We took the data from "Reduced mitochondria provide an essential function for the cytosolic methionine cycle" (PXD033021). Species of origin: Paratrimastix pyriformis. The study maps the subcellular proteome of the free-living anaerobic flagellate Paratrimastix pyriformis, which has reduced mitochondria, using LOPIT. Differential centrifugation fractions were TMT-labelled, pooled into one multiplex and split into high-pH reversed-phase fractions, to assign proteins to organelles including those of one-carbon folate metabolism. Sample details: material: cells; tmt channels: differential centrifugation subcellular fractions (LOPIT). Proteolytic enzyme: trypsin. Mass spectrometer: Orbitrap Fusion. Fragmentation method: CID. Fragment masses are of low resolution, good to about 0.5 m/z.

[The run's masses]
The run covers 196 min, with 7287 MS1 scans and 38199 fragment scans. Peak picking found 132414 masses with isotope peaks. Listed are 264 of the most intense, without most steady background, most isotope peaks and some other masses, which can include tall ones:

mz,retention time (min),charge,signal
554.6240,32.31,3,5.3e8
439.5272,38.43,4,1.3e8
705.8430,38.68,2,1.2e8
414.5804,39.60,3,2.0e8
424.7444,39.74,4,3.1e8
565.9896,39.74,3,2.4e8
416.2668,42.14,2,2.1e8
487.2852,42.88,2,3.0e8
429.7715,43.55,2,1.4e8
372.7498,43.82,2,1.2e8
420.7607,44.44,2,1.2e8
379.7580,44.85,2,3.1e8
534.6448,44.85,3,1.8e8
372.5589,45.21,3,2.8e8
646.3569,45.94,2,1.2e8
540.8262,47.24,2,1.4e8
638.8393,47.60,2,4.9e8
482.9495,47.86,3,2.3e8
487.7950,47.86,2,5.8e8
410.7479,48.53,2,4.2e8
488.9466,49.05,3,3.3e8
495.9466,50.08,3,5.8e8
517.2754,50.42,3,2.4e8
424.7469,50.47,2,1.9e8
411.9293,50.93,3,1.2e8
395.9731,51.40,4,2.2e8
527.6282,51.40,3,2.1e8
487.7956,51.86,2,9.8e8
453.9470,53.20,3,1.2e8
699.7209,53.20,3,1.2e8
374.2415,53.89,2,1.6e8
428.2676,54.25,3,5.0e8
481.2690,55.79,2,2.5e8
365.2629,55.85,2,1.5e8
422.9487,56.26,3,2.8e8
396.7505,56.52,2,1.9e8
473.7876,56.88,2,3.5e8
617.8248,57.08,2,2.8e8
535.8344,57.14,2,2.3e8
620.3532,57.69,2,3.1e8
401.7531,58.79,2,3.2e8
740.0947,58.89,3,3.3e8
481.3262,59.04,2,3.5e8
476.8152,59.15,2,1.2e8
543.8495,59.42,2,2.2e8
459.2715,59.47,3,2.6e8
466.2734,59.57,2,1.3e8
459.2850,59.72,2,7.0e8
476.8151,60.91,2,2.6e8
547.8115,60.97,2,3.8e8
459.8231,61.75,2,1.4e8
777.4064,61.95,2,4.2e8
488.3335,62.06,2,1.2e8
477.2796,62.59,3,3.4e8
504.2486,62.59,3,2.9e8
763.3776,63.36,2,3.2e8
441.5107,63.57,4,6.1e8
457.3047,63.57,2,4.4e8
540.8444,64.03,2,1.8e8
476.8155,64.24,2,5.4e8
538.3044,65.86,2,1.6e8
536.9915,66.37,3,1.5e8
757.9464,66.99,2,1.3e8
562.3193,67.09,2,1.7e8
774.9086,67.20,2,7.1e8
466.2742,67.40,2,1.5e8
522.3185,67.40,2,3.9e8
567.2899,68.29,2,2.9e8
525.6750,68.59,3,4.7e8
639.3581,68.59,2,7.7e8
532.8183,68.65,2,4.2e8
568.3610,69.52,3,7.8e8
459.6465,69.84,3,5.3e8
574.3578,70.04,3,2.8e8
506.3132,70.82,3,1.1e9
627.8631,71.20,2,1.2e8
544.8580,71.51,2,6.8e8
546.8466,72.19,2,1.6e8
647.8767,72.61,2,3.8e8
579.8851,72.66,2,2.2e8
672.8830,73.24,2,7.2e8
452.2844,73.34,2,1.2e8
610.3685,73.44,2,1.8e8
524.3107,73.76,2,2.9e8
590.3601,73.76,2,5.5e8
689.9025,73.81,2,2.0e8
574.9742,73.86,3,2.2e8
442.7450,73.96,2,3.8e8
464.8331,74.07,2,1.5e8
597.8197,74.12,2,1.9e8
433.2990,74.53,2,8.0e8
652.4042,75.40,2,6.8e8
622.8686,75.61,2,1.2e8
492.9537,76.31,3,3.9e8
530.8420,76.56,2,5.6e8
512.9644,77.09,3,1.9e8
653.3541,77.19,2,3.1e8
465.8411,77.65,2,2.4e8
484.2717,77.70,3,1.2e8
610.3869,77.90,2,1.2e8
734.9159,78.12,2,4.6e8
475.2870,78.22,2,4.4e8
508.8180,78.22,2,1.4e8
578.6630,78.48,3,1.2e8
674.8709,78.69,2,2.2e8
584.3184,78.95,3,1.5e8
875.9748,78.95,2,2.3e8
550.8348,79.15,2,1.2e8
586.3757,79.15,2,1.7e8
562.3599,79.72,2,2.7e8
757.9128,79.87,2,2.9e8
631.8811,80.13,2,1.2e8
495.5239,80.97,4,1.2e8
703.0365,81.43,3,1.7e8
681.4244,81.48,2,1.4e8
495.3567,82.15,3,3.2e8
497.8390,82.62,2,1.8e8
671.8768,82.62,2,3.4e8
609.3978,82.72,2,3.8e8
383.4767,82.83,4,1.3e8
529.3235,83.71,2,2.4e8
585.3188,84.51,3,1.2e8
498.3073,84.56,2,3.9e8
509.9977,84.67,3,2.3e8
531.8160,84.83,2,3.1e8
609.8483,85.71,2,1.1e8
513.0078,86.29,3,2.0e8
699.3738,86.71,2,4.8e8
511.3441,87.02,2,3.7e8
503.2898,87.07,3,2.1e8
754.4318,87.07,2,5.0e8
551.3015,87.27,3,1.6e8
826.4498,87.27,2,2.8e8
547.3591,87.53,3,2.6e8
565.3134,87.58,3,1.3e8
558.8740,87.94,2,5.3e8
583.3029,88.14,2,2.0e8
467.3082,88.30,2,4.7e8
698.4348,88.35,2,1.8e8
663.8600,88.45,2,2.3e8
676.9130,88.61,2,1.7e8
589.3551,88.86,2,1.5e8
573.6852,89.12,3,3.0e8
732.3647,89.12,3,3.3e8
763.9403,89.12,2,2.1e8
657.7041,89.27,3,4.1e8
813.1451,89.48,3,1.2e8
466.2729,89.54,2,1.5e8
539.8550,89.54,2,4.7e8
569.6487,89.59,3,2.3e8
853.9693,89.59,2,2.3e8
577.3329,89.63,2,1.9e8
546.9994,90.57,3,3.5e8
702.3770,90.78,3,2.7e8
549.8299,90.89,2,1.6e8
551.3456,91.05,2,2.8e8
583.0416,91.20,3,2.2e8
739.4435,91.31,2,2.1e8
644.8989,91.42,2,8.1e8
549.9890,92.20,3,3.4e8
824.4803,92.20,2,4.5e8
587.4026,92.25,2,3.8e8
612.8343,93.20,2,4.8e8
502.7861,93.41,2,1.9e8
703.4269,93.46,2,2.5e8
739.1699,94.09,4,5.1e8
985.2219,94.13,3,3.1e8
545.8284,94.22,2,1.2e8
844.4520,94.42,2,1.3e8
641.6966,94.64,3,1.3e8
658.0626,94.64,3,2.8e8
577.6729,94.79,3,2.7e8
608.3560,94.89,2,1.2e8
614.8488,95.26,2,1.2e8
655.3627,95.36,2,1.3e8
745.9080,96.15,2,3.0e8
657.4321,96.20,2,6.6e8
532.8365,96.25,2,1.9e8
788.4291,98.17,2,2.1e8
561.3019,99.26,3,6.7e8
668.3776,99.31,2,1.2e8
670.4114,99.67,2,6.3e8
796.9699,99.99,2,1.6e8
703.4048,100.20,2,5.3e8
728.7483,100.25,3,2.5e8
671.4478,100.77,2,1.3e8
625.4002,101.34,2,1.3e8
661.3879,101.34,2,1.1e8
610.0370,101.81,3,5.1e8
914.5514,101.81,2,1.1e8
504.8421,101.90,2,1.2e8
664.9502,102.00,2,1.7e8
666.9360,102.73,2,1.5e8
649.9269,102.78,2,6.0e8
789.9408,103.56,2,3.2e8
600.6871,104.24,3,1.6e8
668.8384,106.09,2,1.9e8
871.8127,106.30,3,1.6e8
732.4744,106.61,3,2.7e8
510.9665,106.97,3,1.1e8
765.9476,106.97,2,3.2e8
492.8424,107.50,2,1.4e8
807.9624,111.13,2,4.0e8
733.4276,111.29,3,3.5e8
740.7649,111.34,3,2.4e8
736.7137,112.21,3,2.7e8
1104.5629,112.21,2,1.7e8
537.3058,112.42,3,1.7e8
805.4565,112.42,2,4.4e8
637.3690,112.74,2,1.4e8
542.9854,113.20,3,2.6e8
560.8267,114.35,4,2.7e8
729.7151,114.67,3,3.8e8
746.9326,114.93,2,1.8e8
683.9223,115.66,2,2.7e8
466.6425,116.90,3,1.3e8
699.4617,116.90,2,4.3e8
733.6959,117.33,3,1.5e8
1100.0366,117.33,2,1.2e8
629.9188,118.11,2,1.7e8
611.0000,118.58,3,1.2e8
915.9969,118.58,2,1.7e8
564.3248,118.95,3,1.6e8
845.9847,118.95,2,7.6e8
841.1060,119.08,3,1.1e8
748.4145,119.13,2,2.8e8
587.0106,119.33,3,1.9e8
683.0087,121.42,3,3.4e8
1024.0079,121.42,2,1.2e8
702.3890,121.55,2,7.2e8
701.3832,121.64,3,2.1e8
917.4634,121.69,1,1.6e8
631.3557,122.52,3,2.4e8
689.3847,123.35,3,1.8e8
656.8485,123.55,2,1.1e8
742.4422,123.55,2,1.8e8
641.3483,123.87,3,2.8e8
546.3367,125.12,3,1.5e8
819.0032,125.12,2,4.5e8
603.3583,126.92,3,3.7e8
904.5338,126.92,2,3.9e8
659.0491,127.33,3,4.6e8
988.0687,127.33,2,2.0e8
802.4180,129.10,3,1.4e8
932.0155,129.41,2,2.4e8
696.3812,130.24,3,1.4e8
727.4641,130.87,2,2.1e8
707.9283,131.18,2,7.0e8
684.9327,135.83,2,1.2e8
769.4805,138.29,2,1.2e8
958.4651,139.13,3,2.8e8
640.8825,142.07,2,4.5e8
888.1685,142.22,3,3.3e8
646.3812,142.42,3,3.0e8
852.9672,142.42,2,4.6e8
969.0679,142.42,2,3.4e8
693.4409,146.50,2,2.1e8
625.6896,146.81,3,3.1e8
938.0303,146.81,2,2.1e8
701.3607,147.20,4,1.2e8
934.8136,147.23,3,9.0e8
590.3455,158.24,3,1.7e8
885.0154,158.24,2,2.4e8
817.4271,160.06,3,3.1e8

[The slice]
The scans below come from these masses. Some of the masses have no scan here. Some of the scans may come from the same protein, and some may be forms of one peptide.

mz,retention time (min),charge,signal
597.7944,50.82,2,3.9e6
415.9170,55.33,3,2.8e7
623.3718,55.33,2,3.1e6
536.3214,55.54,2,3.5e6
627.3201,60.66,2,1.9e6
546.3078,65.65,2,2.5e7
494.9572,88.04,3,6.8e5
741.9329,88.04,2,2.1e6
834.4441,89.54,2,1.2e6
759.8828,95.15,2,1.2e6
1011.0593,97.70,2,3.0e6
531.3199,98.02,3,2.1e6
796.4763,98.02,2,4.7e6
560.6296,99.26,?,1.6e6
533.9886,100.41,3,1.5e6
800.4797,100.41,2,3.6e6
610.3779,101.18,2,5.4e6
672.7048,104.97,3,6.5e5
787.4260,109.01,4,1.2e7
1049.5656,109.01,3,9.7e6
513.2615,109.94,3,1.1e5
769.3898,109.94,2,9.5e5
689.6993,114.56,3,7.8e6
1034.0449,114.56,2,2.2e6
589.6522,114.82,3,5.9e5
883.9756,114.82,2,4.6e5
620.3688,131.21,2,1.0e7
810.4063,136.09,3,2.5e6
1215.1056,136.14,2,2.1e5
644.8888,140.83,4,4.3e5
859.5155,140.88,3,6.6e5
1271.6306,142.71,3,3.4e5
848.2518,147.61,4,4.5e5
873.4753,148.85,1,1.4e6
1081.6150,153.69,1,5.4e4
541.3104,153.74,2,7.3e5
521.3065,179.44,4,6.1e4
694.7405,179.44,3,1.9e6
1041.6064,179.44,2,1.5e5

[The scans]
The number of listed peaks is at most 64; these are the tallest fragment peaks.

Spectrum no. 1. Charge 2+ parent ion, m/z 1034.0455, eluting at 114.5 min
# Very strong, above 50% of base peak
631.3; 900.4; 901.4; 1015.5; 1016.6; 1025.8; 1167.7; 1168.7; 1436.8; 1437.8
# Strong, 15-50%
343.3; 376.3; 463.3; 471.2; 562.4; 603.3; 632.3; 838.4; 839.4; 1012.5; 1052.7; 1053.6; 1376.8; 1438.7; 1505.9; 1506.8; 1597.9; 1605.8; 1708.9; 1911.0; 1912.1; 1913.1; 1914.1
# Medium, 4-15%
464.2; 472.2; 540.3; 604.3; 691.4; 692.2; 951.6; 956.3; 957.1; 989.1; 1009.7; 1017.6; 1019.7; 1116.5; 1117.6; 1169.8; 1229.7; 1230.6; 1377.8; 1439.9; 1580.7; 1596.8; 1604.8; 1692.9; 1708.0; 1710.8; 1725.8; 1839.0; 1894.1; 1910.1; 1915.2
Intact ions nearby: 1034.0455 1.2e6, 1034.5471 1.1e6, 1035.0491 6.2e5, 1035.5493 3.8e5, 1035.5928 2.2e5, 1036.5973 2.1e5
Peptide call: (tmt)-LQC(cam)PGDDTIFEVSK(tmt) - 99%
Assignments: 376.3 = y1 +K(tmt) | 463.3 = y2 +S | 562.4 = y3 +V | 691.4 = y4 +E | 838.4 = y5 +F | 951.6 = y6 +I | 1052.7 = y7 +T | 1167.7 = y8 +D | 1436.8 = y11 +PGD | 1596.8 = y12 +C(cam) | 343.3 = b1 +(tmt)-L | 471.2 = b2 +Q | 631.3 = b3 +C(cam) | 900.4 = b6 +PGD | 1015.5 = b7 +D | 1116.5 = b8 +T | 1229.7 = b9 +I | 1376.8 = b10 +F | 1604.8 = b12 +EV | 603.3 = a3 | 464.2 = y2 isotope | 472.2 = b2 isotope | 632.3 = b3 isotope | 692.2 = y4 isotope | 1053.6 = y7 isotope | 1117.6 = b8 isotope | 1377.8 = b10 isotope

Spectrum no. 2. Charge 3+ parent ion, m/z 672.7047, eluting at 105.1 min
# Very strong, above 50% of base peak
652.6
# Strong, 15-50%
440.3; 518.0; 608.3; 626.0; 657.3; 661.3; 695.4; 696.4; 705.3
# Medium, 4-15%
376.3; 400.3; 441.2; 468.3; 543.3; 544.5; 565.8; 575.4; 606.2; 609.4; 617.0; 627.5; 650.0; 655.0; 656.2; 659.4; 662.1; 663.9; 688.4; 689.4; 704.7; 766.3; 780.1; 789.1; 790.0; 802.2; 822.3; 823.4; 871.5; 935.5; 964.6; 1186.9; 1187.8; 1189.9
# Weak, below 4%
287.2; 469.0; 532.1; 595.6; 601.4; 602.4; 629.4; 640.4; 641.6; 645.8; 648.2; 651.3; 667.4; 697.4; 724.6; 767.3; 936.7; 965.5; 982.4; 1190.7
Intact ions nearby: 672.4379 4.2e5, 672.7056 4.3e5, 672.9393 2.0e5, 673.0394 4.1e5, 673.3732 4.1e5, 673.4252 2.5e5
Peptide call: (tmt)-TTATAFLVDTASPAPPAR - 90%
Assignments: 440.3 = y4 | 608.3 = y6 +PA | 695.4 = y7 +S | 766.3 = y8 +A | 982.4 = y10 +DT | 822.3 = b6 | 935.5 = b7 +L | 468.3 = b7^2+ | 518.0 = b8^2+ +V | 575.4 = b9^2+ +D | 626.0 = b10^2+ +T | 661.3 = b11^2+ +A | 705.3 = b12^2+ +S | 789.1 = b14^2+ +PA | 657.3 = b5-H2O | 617.0 = b10-H2O^2+ | 652.6 = b11-H2O^2+ | 441.2 = y4 isotope | 609.4 = y6 isotope | 696.4 = y7 isotope | 823.4 = b6 isotope | 936.7 = b7 isotope

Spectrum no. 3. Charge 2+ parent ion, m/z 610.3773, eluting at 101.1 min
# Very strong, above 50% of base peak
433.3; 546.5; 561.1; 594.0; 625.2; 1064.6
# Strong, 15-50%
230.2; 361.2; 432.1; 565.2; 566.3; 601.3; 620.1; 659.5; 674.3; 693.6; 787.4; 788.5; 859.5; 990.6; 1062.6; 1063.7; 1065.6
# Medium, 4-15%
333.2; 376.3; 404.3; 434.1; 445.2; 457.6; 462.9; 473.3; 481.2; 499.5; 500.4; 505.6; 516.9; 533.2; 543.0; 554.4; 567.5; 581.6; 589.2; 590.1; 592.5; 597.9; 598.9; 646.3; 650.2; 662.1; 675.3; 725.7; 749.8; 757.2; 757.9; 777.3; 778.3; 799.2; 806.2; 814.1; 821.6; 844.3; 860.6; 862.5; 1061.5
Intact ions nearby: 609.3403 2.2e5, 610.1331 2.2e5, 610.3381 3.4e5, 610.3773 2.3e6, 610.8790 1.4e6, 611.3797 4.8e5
Peptide call: (tmt)-MAELLGK(tmt) - 99%
Assignments: 376.3 = y1 +K(tmt) | 433.3 = y2 +G | 546.5 = y3 +L | 659.5 = y4 +L | 788.5 = y5 +E | 859.5 = y6 +A | 361.2 = b1 +(tmt)-M | 432.1 = b2 +A | 561.1 = b3 +E | 674.3 = b4 +L | 787.4 = b5 +L | 333.2 = a1 | 404.3 = a2 | 533.2 = a3 | 601.3 = precursor-H2O^2+ | 434.1 = y2 isotope | 675.3 = b4 isotope | 860.6 = y6 isotope

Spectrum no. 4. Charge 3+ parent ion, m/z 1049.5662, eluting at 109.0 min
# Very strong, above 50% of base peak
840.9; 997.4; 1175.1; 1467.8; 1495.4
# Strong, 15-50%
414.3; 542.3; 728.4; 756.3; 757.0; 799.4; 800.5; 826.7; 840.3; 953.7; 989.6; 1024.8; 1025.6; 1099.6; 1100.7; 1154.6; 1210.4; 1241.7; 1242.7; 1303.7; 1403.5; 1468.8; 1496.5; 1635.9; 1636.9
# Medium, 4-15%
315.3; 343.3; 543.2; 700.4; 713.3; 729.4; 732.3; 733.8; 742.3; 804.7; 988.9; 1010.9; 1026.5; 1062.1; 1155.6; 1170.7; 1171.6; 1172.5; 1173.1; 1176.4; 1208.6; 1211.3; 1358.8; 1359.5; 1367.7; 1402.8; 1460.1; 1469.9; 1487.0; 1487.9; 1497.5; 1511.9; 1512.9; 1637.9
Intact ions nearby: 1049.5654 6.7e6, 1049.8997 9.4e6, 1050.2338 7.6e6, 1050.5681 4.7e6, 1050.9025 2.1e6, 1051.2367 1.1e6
Peptide call: (tmt)-LAQWAPEEK(tmt)PAPEAAPAQAWGQVSR - 99%
Assignments: 732.3 = y6 | 1099.6 = y10 | 1170.7 = y11 +A | 1241.7 = y12 +A | 1467.8 = y14 +PE | 1635.9 = y16 +PA | 997.4 = y17^2+ +K(tmt) | 1175.1 = y20^2+ +PEE | 1210.4 = y21^2+ +A | 1367.7 = y23^2+ +QW | 1402.8 = y24^2+ +A | 414.3 = b2 +(tmt)-LA | 542.3 = b3 +Q | 728.4 = b4 +W | 799.4 = b5 +A | 1154.6 = b8 +PEE | 1511.9 = b9 +K(tmt) | 756.3 = b9^2+ | 840.9 = b11^2+ +PA | 953.7 = b13^2+ +PE | 1024.8 = b15^2+ +AA | 1173.1 = b18^2+ +PAQ | 1208.6 = b19^2+ +A | 1487.0 = b24^2+ | 315.3 = a1 | 543.2 = b3 isotope | 729.4 = b4 isotope | 800.5 = b5 isotope | 1100.7 = y10 isotope | 1155.6 = b8 isotope | 1171.6 = y11 isotope | 1242.7 = y12 isotope | 1468.8 = y14 isotope | 1512.9 = b9 isotope | 1636.9 = y16 isotope

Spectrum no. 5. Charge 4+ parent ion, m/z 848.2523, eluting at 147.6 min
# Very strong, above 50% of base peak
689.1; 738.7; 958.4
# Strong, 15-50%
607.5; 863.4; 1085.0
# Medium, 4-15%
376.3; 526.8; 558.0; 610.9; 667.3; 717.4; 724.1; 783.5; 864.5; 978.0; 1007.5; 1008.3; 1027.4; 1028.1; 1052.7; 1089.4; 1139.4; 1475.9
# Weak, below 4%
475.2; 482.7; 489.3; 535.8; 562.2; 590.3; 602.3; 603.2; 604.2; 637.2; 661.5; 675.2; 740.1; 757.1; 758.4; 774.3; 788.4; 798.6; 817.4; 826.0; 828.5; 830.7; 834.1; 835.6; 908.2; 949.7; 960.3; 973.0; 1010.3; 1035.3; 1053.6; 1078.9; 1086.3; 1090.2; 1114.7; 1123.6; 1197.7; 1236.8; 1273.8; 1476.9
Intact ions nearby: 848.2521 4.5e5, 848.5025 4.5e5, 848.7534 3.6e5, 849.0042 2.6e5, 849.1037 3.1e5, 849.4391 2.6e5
Peptide call: (tmt)-RFGALAPTAVYVPLEEILK(tmt)PENFK(tmt) - 99%
Assignments: 376.3 = y1 +K(tmt) | 863.4 = y5 | 724.1 = y8^2+ +ILK(tmt) | 958.4 = y12^2+ | 1089.4 = y14^2+ +YV | 590.3 = b3 +(tmt)-RFG | 661.5 = b4 +A | 1114.7 = b9 | 558.0 = b9^2+ | 607.5 = b10^2+ +V | 689.1 = b11^2+ +Y | 1475.9 = b12 +V | 738.7 = b12^2+ | 908.2 = b15^2+ +PLE | 828.5 = b6-NH3 | 864.5 = y5 isotope | 1476.9 = b12 isotope

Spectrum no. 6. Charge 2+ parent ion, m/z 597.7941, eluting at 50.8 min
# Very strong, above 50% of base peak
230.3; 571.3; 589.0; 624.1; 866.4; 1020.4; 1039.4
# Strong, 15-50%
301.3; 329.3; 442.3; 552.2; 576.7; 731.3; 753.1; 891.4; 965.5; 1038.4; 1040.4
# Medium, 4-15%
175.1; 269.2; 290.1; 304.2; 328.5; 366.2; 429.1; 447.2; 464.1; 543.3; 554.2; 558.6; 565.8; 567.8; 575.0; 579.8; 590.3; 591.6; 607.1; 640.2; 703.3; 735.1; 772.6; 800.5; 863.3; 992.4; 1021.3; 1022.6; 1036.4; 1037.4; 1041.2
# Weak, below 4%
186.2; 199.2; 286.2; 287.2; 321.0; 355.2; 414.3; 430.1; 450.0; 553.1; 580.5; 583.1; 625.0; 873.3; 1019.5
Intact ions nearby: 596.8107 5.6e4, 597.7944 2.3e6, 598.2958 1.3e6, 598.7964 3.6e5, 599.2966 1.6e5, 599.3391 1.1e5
Peptide call: (tmt)-VLEC(cam)C(cam)ER - 99%
Assignments: 175.1 = y1 +R | 304.2 = y2 +E | 464.1 = y3 +C(cam) | 624.1 = y4 +C(cam) | 753.1 = y5 +E | 866.4 = y6 +L | 329.3 = b1 +(tmt)-V | 442.3 = b2 +L | 571.3 = b3 +E | 731.3 = b4 +C(cam) | 891.4 = b5 +C(cam) | 1020.4 = b6 +E | 286.2 = y2-H2O | 287.2 = y2-NH3 | 447.2 = y3-NH3 | 607.1 = y4-NH3 | 735.1 = y5-H2O | 873.3 = b5-H2O | 301.3 = a1 | 414.3 = a2 | 543.3 = a3 | 992.4 = a6 | 589.0 = precursor-H2O^2+ | 625.0 = y4 isotope | 1021.3 = b6 isotope

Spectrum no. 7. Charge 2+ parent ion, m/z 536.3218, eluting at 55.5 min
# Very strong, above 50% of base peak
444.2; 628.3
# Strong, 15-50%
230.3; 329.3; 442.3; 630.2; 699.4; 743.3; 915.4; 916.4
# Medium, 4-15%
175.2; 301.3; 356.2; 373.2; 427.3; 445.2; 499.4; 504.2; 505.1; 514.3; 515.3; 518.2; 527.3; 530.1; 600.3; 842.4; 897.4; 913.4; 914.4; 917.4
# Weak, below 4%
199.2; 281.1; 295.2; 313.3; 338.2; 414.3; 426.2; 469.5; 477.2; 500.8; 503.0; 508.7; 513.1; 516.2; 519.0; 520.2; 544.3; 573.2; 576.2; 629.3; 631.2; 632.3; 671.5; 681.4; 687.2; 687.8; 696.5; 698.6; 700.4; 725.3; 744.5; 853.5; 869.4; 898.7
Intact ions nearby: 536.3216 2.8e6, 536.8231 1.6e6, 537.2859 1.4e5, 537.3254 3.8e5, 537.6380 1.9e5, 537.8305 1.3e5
Peptide call: (tmt)-VIGEAPTR - 99%
Assignments: 175.2 = y1 +R | 373.2 = y3 +PT | 444.2 = y4 +A | 630.2 = y6 +GE | 743.3 = y7 +I | 329.3 = b1 +(tmt)-V | 442.3 = b2 +I | 499.4 = b3 +G | 628.3 = b4 +E | 699.4 = b5 +A | 897.4 = b7 +PT | 356.2 = y3-NH3 | 427.3 = y4-NH3 | 725.3 = y7-H2O | 681.4 = b5-H2O | 301.3 = a1 | 414.3 = a2 | 600.3 = a4 | 671.5 = a5 | 527.3 = precursor-H2O^2+ | 445.2 = y4 isotope | 629.3 = b4 isotope | 631.2 = y6 isotope | 700.4 = b5 isotope | 744.5 = y7 isotope

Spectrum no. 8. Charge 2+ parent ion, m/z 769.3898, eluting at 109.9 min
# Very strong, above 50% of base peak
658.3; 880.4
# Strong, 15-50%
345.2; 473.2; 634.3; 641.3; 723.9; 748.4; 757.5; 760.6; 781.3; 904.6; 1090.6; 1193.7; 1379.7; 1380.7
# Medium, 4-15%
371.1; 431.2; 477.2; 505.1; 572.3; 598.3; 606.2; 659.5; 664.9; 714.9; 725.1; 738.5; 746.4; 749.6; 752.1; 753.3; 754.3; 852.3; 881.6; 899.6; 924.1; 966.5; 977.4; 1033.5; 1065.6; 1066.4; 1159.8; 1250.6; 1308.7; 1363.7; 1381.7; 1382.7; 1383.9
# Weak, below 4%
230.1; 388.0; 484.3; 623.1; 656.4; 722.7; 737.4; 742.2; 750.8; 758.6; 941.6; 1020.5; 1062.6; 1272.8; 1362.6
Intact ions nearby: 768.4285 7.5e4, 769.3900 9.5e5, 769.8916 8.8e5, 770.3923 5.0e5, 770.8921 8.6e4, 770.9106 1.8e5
Peptide call: (tmt)-DC(cam)EFVPIC(cam)LR - 99%
Assignments: 658.3 = y5 | 757.5 = y6 +V | 904.6 = y7 +F | 1033.5 = y8 +E | 1193.7 = y9 +C(cam) | 345.2 = b1 +(tmt)-D | 505.1 = b2 +C(cam) | 634.3 = b3 +E | 781.3 = b4 +F | 880.4 = b5 +V | 977.4 = b6 +P | 1090.6 = b7 +I | 1250.6 = b8 +C(cam) | 1363.7 = b9 +L | 431.2 = y3-NH3 | 641.3 = y5-NH3 | 477.2 = a2 | 606.2 = a3 | 753.3 = a4 | 1062.6 = a7 | 760.6 = precursor-H2O^2+ | 659.5 = y5 isotope | 758.6 = y6 isotope | 881.6 = b5 isotope

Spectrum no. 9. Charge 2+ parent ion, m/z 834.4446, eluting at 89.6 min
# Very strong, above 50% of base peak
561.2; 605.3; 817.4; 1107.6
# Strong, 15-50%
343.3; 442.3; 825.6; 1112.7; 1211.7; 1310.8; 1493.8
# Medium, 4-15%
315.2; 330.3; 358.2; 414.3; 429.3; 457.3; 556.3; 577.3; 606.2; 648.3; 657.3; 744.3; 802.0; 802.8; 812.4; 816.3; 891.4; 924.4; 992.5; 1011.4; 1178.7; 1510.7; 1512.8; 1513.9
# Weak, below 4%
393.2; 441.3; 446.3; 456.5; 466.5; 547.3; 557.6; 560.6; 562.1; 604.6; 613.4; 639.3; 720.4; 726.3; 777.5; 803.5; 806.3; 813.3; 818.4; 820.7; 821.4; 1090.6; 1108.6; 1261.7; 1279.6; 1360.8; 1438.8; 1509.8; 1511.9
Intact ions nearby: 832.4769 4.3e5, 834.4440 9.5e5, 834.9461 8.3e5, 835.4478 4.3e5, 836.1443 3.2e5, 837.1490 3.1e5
Peptide call: (tmt)-QVVTSFTDATVDR - 99%
Assignments: 561.2 = y5 | 777.5 = y7 +TD | 924.4 = y8 +F | 1011.4 = y9 +S | 1112.7 = y10 +T | 1211.7 = y11 +V | 1310.8 = y12 +V | 358.2 = b1 +(tmt)-Q | 457.3 = b2 +V | 556.3 = b3 +V | 657.3 = b4 +T | 744.3 = b5 +S | 891.4 = b6 +F | 992.5 = b7 +T | 1107.6 = b8 +D | 1178.7 = b9 +A | 1279.6 = b10 +T | 1493.8 = b12 +VD | 639.3 = b4-H2O | 726.3 = b5-H2O | 1090.6 = b8-NH3 | 1261.7 = b10-H2O | 1360.8 = b11-H2O | 330.3 = a1 | 429.3 = a2 | 825.6 = precursor-H2O^2+ | 562.1 = y5 isotope | 1108.6 = b8 isotope

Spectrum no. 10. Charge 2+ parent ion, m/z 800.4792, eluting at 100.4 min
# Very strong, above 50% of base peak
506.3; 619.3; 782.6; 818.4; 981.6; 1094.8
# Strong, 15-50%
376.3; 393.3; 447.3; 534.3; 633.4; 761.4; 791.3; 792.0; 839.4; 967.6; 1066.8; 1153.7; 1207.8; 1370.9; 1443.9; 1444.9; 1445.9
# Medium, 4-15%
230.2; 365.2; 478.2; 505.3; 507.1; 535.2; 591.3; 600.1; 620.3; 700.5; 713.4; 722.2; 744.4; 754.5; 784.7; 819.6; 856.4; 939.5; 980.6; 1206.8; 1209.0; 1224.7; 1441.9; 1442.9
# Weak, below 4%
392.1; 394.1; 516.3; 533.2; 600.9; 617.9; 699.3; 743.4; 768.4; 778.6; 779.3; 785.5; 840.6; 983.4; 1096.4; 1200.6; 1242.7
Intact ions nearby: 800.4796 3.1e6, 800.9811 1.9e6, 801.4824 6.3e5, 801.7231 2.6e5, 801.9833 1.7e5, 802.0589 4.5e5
Peptide call: (tmt)-YLLYGQVSAK(tmt) - 99%
Assignments: 376.3 = y1 +K(tmt) | 447.3 = y2 +A | 534.3 = y3 +S | 633.4 = y4 +V | 761.4 = y5 +Q | 818.4 = y6 +G | 981.6 = y7 +Y | 1094.8 = y8 +L | 1207.8 = y9 +L | 393.3 = b1 +(tmt)-Y | 506.3 = b2 +L | 619.3 = b3 +L | 782.6 = b4 +Y | 839.4 = b5 +G | 967.6 = b6 +Q | 1066.8 = b7 +V | 1153.7 = b8 +S | 1224.7 = b9 +A | 516.3 = y3-H2O | 743.4 = y5-H2O | 744.4 = y5-NH3 | 1206.8 = b9-H2O | 365.2 = a1 | 478.2 = a2 | 591.3 = a3 | 754.5 = a4 | 939.5 = a6 | 791.3 = precursor-H2O^2+ | 394.1 = b1 isotope | 535.2 = y3 isotope | 620.3 = b3 isotope | 819.6 = y6 isotope | 840.6 = b5 isotope | 1209.0 = y9 isotope

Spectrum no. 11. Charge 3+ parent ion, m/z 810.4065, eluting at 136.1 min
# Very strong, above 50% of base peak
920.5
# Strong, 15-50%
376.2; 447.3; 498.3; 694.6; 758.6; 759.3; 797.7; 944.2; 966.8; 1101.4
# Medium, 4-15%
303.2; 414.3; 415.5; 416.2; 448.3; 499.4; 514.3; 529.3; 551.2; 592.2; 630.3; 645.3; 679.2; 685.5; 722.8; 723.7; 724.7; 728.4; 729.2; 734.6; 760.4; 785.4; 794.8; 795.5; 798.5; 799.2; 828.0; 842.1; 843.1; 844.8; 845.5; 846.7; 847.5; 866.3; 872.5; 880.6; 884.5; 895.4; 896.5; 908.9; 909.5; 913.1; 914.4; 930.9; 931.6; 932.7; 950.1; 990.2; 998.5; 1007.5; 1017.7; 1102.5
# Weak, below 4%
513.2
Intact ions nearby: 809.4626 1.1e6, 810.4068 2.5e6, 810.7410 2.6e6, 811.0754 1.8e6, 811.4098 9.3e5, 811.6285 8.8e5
Peptide call: (ac)-SVPATATATAEPSESDIETLIQR - 99%
Assignments: 303.2 = y2 +QR | 416.2 = y3 +I | 529.3 = y4 +L | 630.3 = y5 +T | 759.3 = y6 +E | 872.5 = y7 +I | 694.6 = y12^2+ | 758.6 = y13^2+ +E | 794.8 = y14^2+ +A | 880.6 = y16^2+ +AT | 930.9 = y17^2+ +T | 966.8 = y18^2+ +A | 1101.4 = y21^2+ +PAT | 498.3 = b5 | 1007.5 = b20^2+ | 551.2 = b6-H2O | 895.4 = b10-H2O | 499.4 = b5 isotope | 760.4 = y6 isotope

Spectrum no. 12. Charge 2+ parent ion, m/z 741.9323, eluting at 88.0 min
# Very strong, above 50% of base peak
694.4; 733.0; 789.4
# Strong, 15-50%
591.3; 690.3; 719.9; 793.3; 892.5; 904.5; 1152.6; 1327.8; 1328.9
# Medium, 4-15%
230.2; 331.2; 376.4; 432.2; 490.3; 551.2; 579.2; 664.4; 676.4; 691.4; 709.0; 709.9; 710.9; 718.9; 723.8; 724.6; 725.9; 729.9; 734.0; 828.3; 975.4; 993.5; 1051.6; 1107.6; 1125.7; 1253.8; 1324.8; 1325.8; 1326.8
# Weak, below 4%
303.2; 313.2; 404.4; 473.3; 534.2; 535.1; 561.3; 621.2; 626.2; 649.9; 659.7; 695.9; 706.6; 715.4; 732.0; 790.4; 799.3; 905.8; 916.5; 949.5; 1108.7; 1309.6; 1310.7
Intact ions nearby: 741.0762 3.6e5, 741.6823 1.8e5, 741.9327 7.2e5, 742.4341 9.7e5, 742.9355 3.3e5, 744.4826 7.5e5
Peptide call: (tmt)-TTFDVVTNK(tmt) - 99%
Assignments: 376.4 = y1 +K(tmt) | 490.3 = y2 +N | 591.3 = y3 +T | 690.3 = y4 +V | 789.4 = y5 +V | 904.5 = y6 +D | 1051.6 = y7 +F | 1152.6 = y8 +T | 331.2 = b1 +(tmt)-T | 432.2 = b2 +T | 579.2 = b3 +F | 694.4 = b4 +D | 793.3 = b5 +V | 892.5 = b6 +V | 993.5 = b7 +T | 1107.6 = b8 +N | 473.3 = y2-NH3 | 561.3 = b3-H2O | 676.4 = b4-H2O | 303.2 = a1 | 551.2 = a3 | 733.0 = precursor-H2O^2+ | 691.4 = y4 isotope | 790.4 = y5 isotope | 1108.7 = b8 isotope

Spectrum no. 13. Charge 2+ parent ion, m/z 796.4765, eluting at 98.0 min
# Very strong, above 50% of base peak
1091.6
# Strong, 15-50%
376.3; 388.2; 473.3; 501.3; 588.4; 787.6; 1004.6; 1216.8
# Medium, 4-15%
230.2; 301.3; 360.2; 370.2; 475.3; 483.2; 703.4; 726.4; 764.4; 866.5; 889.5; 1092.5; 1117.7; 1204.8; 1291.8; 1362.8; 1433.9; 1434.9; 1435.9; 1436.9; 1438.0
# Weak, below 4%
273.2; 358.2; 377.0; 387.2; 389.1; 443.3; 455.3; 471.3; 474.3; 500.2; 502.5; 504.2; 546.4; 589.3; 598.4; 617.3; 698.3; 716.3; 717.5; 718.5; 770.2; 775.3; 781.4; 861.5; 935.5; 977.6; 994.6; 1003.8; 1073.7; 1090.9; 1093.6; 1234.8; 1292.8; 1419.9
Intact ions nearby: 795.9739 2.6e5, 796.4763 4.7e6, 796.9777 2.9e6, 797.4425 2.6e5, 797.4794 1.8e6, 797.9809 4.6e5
Peptide call: (tmt)-ASLPQYDIVK(tmt) - 99%
Assignments: 376.3 = y1 +K(tmt) | 475.3 = y2 +V | 588.4 = y3 +I | 703.4 = y4 +D | 866.5 = y5 +Y | 994.6 = y6 +Q | 1091.6 = y7 +P | 546.4 = y7^2+ | 1204.8 = y8 +L | 1291.8 = y9 +S | 301.3 = b1 +(tmt)-A | 388.2 = b2 +S | 501.3 = b3 +L | 726.4 = b5 +PQ | 889.5 = b6 +Y | 1004.6 = b7 +D | 1117.7 = b8 +I | 1216.8 = b9 +V | 1073.7 = y7-H2O | 370.2 = b2-H2O | 483.2 = b3-H2O | 273.2 = a1 | 360.2 = a2 | 473.3 = a3 | 861.5 = a6 | 787.6 = precursor-H2O^2+ | 389.1 = b2 isotope | 502.5 = b3 isotope | 589.3 = y3 isotope | 1092.5 = y7 isotope | 1292.8 = y9 isotope

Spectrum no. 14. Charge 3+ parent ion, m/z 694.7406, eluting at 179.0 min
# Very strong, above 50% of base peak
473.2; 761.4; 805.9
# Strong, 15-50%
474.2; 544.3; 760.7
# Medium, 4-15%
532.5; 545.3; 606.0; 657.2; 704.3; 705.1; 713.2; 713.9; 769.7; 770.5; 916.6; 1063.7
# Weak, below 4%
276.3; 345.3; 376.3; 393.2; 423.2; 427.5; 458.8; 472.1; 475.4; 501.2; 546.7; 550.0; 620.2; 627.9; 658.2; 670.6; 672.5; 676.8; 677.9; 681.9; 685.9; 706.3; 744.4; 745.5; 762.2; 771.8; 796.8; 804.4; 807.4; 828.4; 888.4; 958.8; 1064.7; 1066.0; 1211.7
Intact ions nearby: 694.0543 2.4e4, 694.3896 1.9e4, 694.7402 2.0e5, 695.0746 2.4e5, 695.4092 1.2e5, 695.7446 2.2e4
Peptide call: (tmt)-YPELLAFFQSLAPK(tmt) - 99%
Assignments: 473.2 = y2 +PK(tmt) | 544.3 = y3 +A | 657.2 = y4 +L | 744.4 = y5 +S | 916.6 = b6 | 458.8 = b6^2+ | 1063.7 = b7 +F | 532.5 = b7^2+ | 606.0 = b8^2+ +F | 713.2 = b10^2+ +QS | 769.7 = b11^2+ +L | 805.9 = b12^2+ +A | 472.1 = b2-H2O | 761.4 = b11-H2O^2+ | 704.3 = b10-H2O^2+ or a4 | 474.2 = y2 isotope | 545.3 = y3 isotope | 658.2 = y4 isotope | 745.5 = y5 isotope | 1064.7 = b7 isotope

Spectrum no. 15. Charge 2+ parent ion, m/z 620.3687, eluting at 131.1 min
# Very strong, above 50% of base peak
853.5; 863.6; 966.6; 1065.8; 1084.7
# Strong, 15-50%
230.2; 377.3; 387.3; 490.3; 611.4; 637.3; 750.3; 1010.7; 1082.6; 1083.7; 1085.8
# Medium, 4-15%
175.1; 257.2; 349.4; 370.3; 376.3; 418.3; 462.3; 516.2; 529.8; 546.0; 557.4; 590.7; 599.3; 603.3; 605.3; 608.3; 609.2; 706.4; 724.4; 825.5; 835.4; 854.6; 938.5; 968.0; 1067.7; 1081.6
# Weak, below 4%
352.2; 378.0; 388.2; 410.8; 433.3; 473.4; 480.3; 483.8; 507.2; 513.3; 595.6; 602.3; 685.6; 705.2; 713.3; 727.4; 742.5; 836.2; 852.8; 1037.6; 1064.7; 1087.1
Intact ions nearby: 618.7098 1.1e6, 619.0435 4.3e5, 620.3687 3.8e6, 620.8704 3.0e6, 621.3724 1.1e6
Peptide call: (tmt)-FLFSELVR - 99%
Assignments: 175.1 = y1 +R | 387.3 = y3 +LV | 516.2 = y4 +E | 603.3 = y5 +S | 750.3 = y6 +F | 863.6 = y7 +L | 377.3 = b1 +(tmt)-F | 490.3 = b2 +L | 637.3 = b3 +F | 724.4 = b4 +S | 853.5 = b5 +E | 966.6 = b6 +L | 1065.8 = b7 +V | 257.2 = y2-NH3 | 370.3 = y3-NH3 | 706.4 = b4-H2O | 835.4 = b5-H2O | 349.4 = a1 | 462.3 = a2 | 825.5 = a5 | 938.5 = a6 | 611.4 = precursor-H2O^2+ | 388.2 = y3 isotope | 854.6 = b5 isotope

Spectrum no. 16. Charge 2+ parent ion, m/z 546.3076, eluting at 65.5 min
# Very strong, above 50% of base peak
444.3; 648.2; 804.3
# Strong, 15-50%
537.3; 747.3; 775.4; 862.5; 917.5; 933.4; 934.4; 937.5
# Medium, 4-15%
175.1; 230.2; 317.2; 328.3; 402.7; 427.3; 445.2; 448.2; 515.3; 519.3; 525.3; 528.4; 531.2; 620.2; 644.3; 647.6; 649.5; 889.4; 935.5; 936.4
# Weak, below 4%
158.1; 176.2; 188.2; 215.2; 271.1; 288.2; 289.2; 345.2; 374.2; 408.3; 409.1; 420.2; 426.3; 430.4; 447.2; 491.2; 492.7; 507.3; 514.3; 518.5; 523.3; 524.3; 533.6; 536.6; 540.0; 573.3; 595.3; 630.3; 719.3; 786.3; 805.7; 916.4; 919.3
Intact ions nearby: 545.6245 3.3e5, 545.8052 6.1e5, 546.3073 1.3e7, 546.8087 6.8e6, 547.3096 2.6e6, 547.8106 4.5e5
Peptide call: (tmt)-SMAEVGIR - 99%
Assignments: 175.1 = y1 +R | 288.2 = y2 +I | 345.2 = y3 +G | 444.3 = y4 +V | 573.3 = y5 +E | 644.3 = y6 +A | 775.4 = y7 +M | 317.2 = b1 +(tmt)-S | 448.2 = b2 +M | 519.3 = b3 +A | 648.2 = b4 +E | 747.3 = b5 +V | 804.3 = b6 +G | 917.5 = b7 +I | 158.1 = y1-NH3 | 271.1 = y2-NH3 | 328.3 = y3-NH3 | 427.3 = y4-NH3 | 630.3 = b4-H2O | 289.2 = a1 | 420.2 = a2 | 620.2 = a4 | 537.3 = precursor-H2O^2+ | 445.2 = y4 isotope

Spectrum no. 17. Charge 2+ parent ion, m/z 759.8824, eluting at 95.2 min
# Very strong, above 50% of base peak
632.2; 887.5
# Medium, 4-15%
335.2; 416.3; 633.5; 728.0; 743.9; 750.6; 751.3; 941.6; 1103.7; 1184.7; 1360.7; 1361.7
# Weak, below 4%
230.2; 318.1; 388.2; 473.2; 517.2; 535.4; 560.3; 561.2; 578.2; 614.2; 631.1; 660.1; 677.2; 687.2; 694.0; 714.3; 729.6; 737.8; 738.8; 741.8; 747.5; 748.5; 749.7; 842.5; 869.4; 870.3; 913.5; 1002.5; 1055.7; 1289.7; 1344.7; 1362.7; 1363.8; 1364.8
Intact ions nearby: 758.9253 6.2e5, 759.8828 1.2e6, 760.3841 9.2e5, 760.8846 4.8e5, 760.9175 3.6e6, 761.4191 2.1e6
Peptide call: (tmt)-WTDPLVNEC(cam)R - 99%
Assignments: 335.2 = y2 +C(cam)R | 578.2 = y4 +NE | 887.5 = y7 +PLV | 1002.5 = y8 +D | 1103.7 = y9 +T | 416.3 = b1 +(tmt)-W | 517.2 = b2 +T | 632.2 = b3 +D | 842.5 = b5 +PL | 941.6 = b6 +V | 1055.7 = b7 +N | 1184.7 = b8 +E | 1344.7 = b9 +C(cam) | 869.4 = y7-H2O

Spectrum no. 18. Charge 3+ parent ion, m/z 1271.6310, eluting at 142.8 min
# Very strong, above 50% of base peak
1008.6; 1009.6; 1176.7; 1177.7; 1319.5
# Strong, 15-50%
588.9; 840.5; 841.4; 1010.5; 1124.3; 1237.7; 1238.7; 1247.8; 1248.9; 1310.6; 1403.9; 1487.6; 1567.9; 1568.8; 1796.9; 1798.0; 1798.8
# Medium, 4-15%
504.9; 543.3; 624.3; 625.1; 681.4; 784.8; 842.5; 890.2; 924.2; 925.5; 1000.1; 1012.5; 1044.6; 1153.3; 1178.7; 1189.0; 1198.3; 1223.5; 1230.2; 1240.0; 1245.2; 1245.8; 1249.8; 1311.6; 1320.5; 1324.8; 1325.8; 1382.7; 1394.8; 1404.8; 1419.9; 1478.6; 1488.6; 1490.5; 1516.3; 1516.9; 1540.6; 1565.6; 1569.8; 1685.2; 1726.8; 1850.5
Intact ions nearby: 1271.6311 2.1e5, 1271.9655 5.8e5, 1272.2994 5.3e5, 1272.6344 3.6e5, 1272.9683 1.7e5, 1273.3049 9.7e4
Peptide call: (tmt)-AYSNMQSLLSGWGTAPGEGDAATAAPAPAPEAPALSR - 90%
Assignments: 543.3 = y5 | 840.5 = y8 +PEA | 1008.6 = y10 +PA | 504.9 = y10^2+ | 1176.7 = y12 +PA | 588.9 = y12^2+ | 1247.8 = y13 +A | 624.3 = y13^2+ | 1419.9 = y15 +TA | 1044.6 = y23^2+ | 1245.2 = y27^2+ | 1237.7 = b9 | 1324.8 = b10 +S | 1567.9 = b12 +GW | 1796.9 = b15 +GTA | 1319.5 = b25^2+ | 1487.6 = b29^2+ | 1000.1 = y22-H2O^2+ | 1153.3 = b21-H2O^2+ | 1177.7 = y12 isotope | 1248.9 = y13 isotope | 1325.8 = b10 isotope | 1568.8 = b12 isotope | 1798.0 = b15 isotope

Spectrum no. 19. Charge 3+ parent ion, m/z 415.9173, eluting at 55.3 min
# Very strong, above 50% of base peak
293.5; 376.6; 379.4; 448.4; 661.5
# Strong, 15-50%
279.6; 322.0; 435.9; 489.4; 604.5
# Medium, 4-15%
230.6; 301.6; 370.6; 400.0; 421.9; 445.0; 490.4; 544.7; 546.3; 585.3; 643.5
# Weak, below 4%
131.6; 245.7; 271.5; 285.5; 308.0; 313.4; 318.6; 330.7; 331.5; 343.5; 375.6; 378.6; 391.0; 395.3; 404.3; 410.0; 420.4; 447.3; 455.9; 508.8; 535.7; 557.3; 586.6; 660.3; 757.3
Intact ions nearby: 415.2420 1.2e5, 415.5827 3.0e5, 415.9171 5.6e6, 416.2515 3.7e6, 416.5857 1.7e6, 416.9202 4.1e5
Peptide call: (tmt)-AFHGDLK(tmt) - 99%
Assignments: 376.6 = y1 +K(tmt) | 489.4 = y2 +L | 604.5 = y3 +D | 661.5 = y4 +G | 400.0 = y5^2+ +H | 448.4 = b2 +(tmt)-AF | 585.3 = b3 +H | 293.5 = b3^2+ | 322.0 = b4^2+ +G | 757.3 = b5 +D | 379.4 = b5^2+ | 435.9 = b6^2+ +L | 643.5 = y4-H2O | 420.4 = a2 | 490.4 = y2 isotope

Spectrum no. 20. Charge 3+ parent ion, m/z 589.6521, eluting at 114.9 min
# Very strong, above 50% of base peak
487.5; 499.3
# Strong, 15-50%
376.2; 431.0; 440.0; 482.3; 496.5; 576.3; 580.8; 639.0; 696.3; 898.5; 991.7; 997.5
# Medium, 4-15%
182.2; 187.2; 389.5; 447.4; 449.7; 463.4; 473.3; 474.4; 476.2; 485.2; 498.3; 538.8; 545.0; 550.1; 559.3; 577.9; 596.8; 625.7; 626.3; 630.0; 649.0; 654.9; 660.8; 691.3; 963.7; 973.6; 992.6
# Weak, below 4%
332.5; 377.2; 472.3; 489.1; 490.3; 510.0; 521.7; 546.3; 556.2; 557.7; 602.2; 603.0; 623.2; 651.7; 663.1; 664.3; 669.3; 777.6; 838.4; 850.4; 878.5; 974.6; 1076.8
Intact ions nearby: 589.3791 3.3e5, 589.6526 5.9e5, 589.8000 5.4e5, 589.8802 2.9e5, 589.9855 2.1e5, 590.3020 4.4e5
Peptide call: (tmt)-TAMGMEILDEAK(tmt) - 90%
Assignments: 376.2 = y1 +K(tmt) | 447.4 = y2 +A | 576.3 = y3 +E | 691.3 = y4 +D | 850.4 = b6 | 482.3 = b7^2+ +I | 538.8 = b8^2+ +L | 660.8 = b10^2+ +DE | 696.3 = b11^2+ +A | 473.3 = b7-H2O^2+ | 580.8 = y8-NH3^2+ or y8-H2O^2+ | 377.2 = y1 isotope

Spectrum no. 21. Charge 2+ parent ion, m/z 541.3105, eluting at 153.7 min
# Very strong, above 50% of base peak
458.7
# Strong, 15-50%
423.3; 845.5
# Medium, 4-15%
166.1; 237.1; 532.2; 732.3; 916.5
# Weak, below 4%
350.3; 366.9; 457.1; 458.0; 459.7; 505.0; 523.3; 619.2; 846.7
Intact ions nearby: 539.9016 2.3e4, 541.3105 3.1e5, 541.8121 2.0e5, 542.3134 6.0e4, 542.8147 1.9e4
Peptide call: (tmt)-YPELLAF - 99%
Assignments: 166.1 = y1 +F | 237.1 = y2 +A | 350.3 = y3 +L | 619.2 = b3 +(tmt)-YPE | 732.3 = b4 +L | 845.5 = b5 +L | 916.5 = b6 +A | 532.2 = precursor-H2O^2+ | 846.7 = b5 isotope

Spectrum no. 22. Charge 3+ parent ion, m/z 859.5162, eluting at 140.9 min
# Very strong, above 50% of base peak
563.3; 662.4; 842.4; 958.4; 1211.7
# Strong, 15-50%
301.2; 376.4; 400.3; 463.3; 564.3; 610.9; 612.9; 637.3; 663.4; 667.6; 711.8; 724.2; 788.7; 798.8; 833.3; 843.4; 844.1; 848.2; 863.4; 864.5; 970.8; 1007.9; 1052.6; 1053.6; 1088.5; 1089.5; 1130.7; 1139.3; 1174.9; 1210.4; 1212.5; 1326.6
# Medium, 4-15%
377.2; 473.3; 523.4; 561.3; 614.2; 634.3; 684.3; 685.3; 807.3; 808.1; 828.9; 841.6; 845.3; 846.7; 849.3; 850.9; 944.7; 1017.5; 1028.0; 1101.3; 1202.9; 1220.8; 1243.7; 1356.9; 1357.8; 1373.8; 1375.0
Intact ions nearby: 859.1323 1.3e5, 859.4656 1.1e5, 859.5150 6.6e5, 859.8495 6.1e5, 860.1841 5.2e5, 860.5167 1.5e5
Compared with scan 5, the neutral mass is about 813.45 Da lighter. Recurring here: scan 5's y1, y5, y8^2+, y12^2+ and y14^2+. Moved by the same mass: scan 5's b9 to 301.2 (b1 here), b12 to 662.4 (b4 here).
Peptide call: (tmt)-AVYVPLEEILK(tmt)PENFK(tmt) - 99%
Assignments: 376.4 = y1 +K(tmt) | 523.4 = y2 +F | 637.3 = y3 +N | 863.4 = y5 +PE | 1220.8 = y6 +K(tmt) | 610.9 = y6^2+ | 667.6 = y7^2+ +L | 724.2 = y8^2+ +I | 788.7 = y9^2+ +E | 958.4 = y12^2+ +PLE | 1007.9 = y13^2+ +V | 1089.5 = y14^2+ +Y | 301.2 = b1 +(tmt)-A | 400.3 = b2 +V | 563.3 = b3 +Y | 662.4 = b4 +V | 1130.7 = b8 | 1243.7 = b9 +I | 1356.9 = b10 +L | 970.8 = b13^2+ +K(tmt)PE | 1028.0 = b14^2+ +N | 1101.3 = b15^2+ +F | 377.2 = y1 isotope | 564.3 = b3 isotope | 663.4 = b4 isotope | 864.5 = y5 isotope

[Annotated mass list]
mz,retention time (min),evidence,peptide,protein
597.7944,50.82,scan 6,(tmt)-VLEC(cam)C(cam)ER,Delta-1-pyrroline-5-carboxylate dehydrogenase 12A1 (A0ABQ8UDH5)
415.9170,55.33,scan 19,(tmt)-AFHGDLK(tmt),PDI protein A prpA (A0ABQ8UHW5)
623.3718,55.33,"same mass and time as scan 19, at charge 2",(tmt)-AFHGDLK(tmt),PDI protein A prpA (A0ABQ8UHW5)
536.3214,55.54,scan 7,(tmt)-VIGEAPTR,Phosphomannomutase (A0ABQ8UBI2)
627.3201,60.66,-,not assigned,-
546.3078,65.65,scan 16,(tmt)-SMAEVGIR,PDI protein A prpA (A0ABQ8UHW5)
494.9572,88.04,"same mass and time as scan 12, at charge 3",(tmt)-TTFDVVTNK(tmt),Ankyrin repeat protein (A0ABQ8UXB8)
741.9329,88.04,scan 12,(tmt)-TTFDVVTNK(tmt),Ankyrin repeat protein (A0ABQ8UXB8)
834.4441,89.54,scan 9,(tmt)-QVVTSFTDATVDR,Delta-1-pyrroline-5-carboxylate dehydrogenase 12A1 (A0ABQ8UDH5)
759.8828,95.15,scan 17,(tmt)-WTDPLVNEC(cam)R,Uncharacterized protein (A0ABQ8UQA8)
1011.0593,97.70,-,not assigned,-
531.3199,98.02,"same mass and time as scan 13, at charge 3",(tmt)-ASLPQYDIVK(tmt),Phosphomannomutase (A0ABQ8UBI2)
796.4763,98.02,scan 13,(tmt)-ASLPQYDIVK(tmt),Phosphomannomutase (A0ABQ8UBI2)
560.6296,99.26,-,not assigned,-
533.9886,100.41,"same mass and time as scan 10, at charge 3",(tmt)-YLLYGQVSAK(tmt),Delta-1-pyrroline-5-carboxylate dehydrogenase 12A1 (A0ABQ8UDH5)
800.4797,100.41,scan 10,(tmt)-YLLYGQVSAK(tmt),Delta-1-pyrroline-5-carboxylate dehydrogenase 12A1 (A0ABQ8UDH5)
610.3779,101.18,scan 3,(tmt)-MAELLGK(tmt),Delta-1-pyrroline-5-carboxylate dehydrogenase 12A1 (A0ABQ8UDH5)
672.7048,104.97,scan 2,(tmt)-TTATAFLVDTASPAPPAR,Uncharacterized protein (A0ABQ8UQA8)
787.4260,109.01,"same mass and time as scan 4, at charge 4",(tmt)-LAQWAPEEK(tmt)PAPEAAPAQAWGQVSR,PDI protein A prpA (A0ABQ8UHW5)
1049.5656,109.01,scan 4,(tmt)-LAQWAPEEK(tmt)PAPEAAPAQAWGQVSR,PDI protein A prpA (A0ABQ8UHW5)
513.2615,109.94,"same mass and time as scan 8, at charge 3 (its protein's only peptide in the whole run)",(tmt)-DC(cam)EFVPIC(cam)LR,Rubisco LSMT substrate-binding domain-containing protein (A0ABQ8UNT8) (rests on one peptide)
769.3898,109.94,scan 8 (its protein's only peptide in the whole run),(tmt)-DC(cam)EFVPIC(cam)LR,Rubisco LSMT substrate-binding domain-containing protein (A0ABQ8UNT8) (rests on one peptide)
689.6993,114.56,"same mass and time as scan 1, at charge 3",(tmt)-LQC(cam)PGDDTIFEVSK(tmt),Ankyrin repeat protein (A0ABQ8UXB8)
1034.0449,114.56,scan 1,(tmt)-LQC(cam)PGDDTIFEVSK(tmt),Ankyrin repeat protein (A0ABQ8UXB8)
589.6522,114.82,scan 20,(tmt)-TAMGMEILDEAK(tmt),Ankyrin repeat protein (A0ABQ8UXB8)
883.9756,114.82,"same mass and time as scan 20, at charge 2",(tmt)-TAMGMEILDEAK(tmt),Ankyrin repeat protein (A0ABQ8UXB8)
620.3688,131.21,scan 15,(tmt)-FLFSELVR,Ankyrin repeat protein (A0ABQ8UXB8)
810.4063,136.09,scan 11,(ac)-SVPATATATAEPSESDIETLIQR,Ankyrin repeat protein (A0ABQ8UXB8)
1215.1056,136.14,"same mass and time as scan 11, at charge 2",(ac)-SVPATATATAEPSESDIETLIQR,Ankyrin repeat protein (A0ABQ8UXB8)
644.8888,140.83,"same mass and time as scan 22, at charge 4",(tmt)-AVYVPLEEILK(tmt)PENFK(tmt),Delta-1-pyrroline-5-carboxylate dehydrogenase 12A1 (A0ABQ8UDH5)
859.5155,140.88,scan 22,(tmt)-AVYVPLEEILK(tmt)PENFK(tmt),Delta-1-pyrroline-5-carboxylate dehydrogenase 12A1 (A0ABQ8UDH5)
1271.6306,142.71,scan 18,(tmt)-AYSNMQSLLSGWGTAPGEGDAATAAPAPAPEAPALSR,Ankyrin repeat protein (A0ABQ8UXB8)
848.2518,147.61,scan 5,(tmt)-RFGALAPTAVYVPLEEILK(tmt)PENFK(tmt),Delta-1-pyrroline-5-carboxylate dehydrogenase 12A1 (A0ABQ8UDH5)
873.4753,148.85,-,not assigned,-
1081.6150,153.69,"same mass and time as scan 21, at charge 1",(tmt)-YPELLAF,PDI protein A prpA (A0ABQ8UHW5)
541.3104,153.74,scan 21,(tmt)-YPELLAF,PDI protein A prpA (A0ABQ8UHW5)
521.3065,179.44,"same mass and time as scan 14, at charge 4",(tmt)-YPELLAFFQSLAPK(tmt),PDI protein A prpA (A0ABQ8UHW5)
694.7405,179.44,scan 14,(tmt)-YPELLAFFQSLAPK(tmt),PDI protein A prpA (A0ABQ8UHW5)
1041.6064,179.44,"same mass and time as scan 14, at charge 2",(tmt)-YPELLAFFQSLAPK(tmt),PDI protein A prpA (A0ABQ8UHW5)

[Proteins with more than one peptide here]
- Scans 1, 11, 12, 15, 18 and 20: 6 peptides of Ankyrin repeat protein (PAPYR_1403, A0ABQ8UXB8). These scans cover residues 2-24, 74-87, 237-245, 442-449, 472-508 and 535-546 of its 852 residues.
- Scans 2 and 17: 2 peptides of Uncharacterized protein (PAPYR_4589, A0ABQ8UQA8). These scans cover residues 1084-1101 and 1246-1255 of its 3415 residues.
- Scans 3, 5, 6, 9, 10 and 22: 6 peptides of Delta-1-pyrroline-5-carboxylate dehydrogenase 12A1 (PAPYR_7217, A0ABQ8UDH5). These scans cover residues 107-123, 404-427 and 438-457 of its 547 residues.
- Scans 4, 14, 16, 19 and 21: 5 peptides of PDI protein A prpA (PAPYR_5356, A0ABQ8UHW5). These scans cover residues 76-83, 250-270 and 427-451 of its 474 residues.
- Scans 7 and 13: 2 peptides of Phosphomannomutase (PAPYR_8123, A0ABQ8UBI2). These scans cover residues 555-564 and 782-789 of its 811 residues.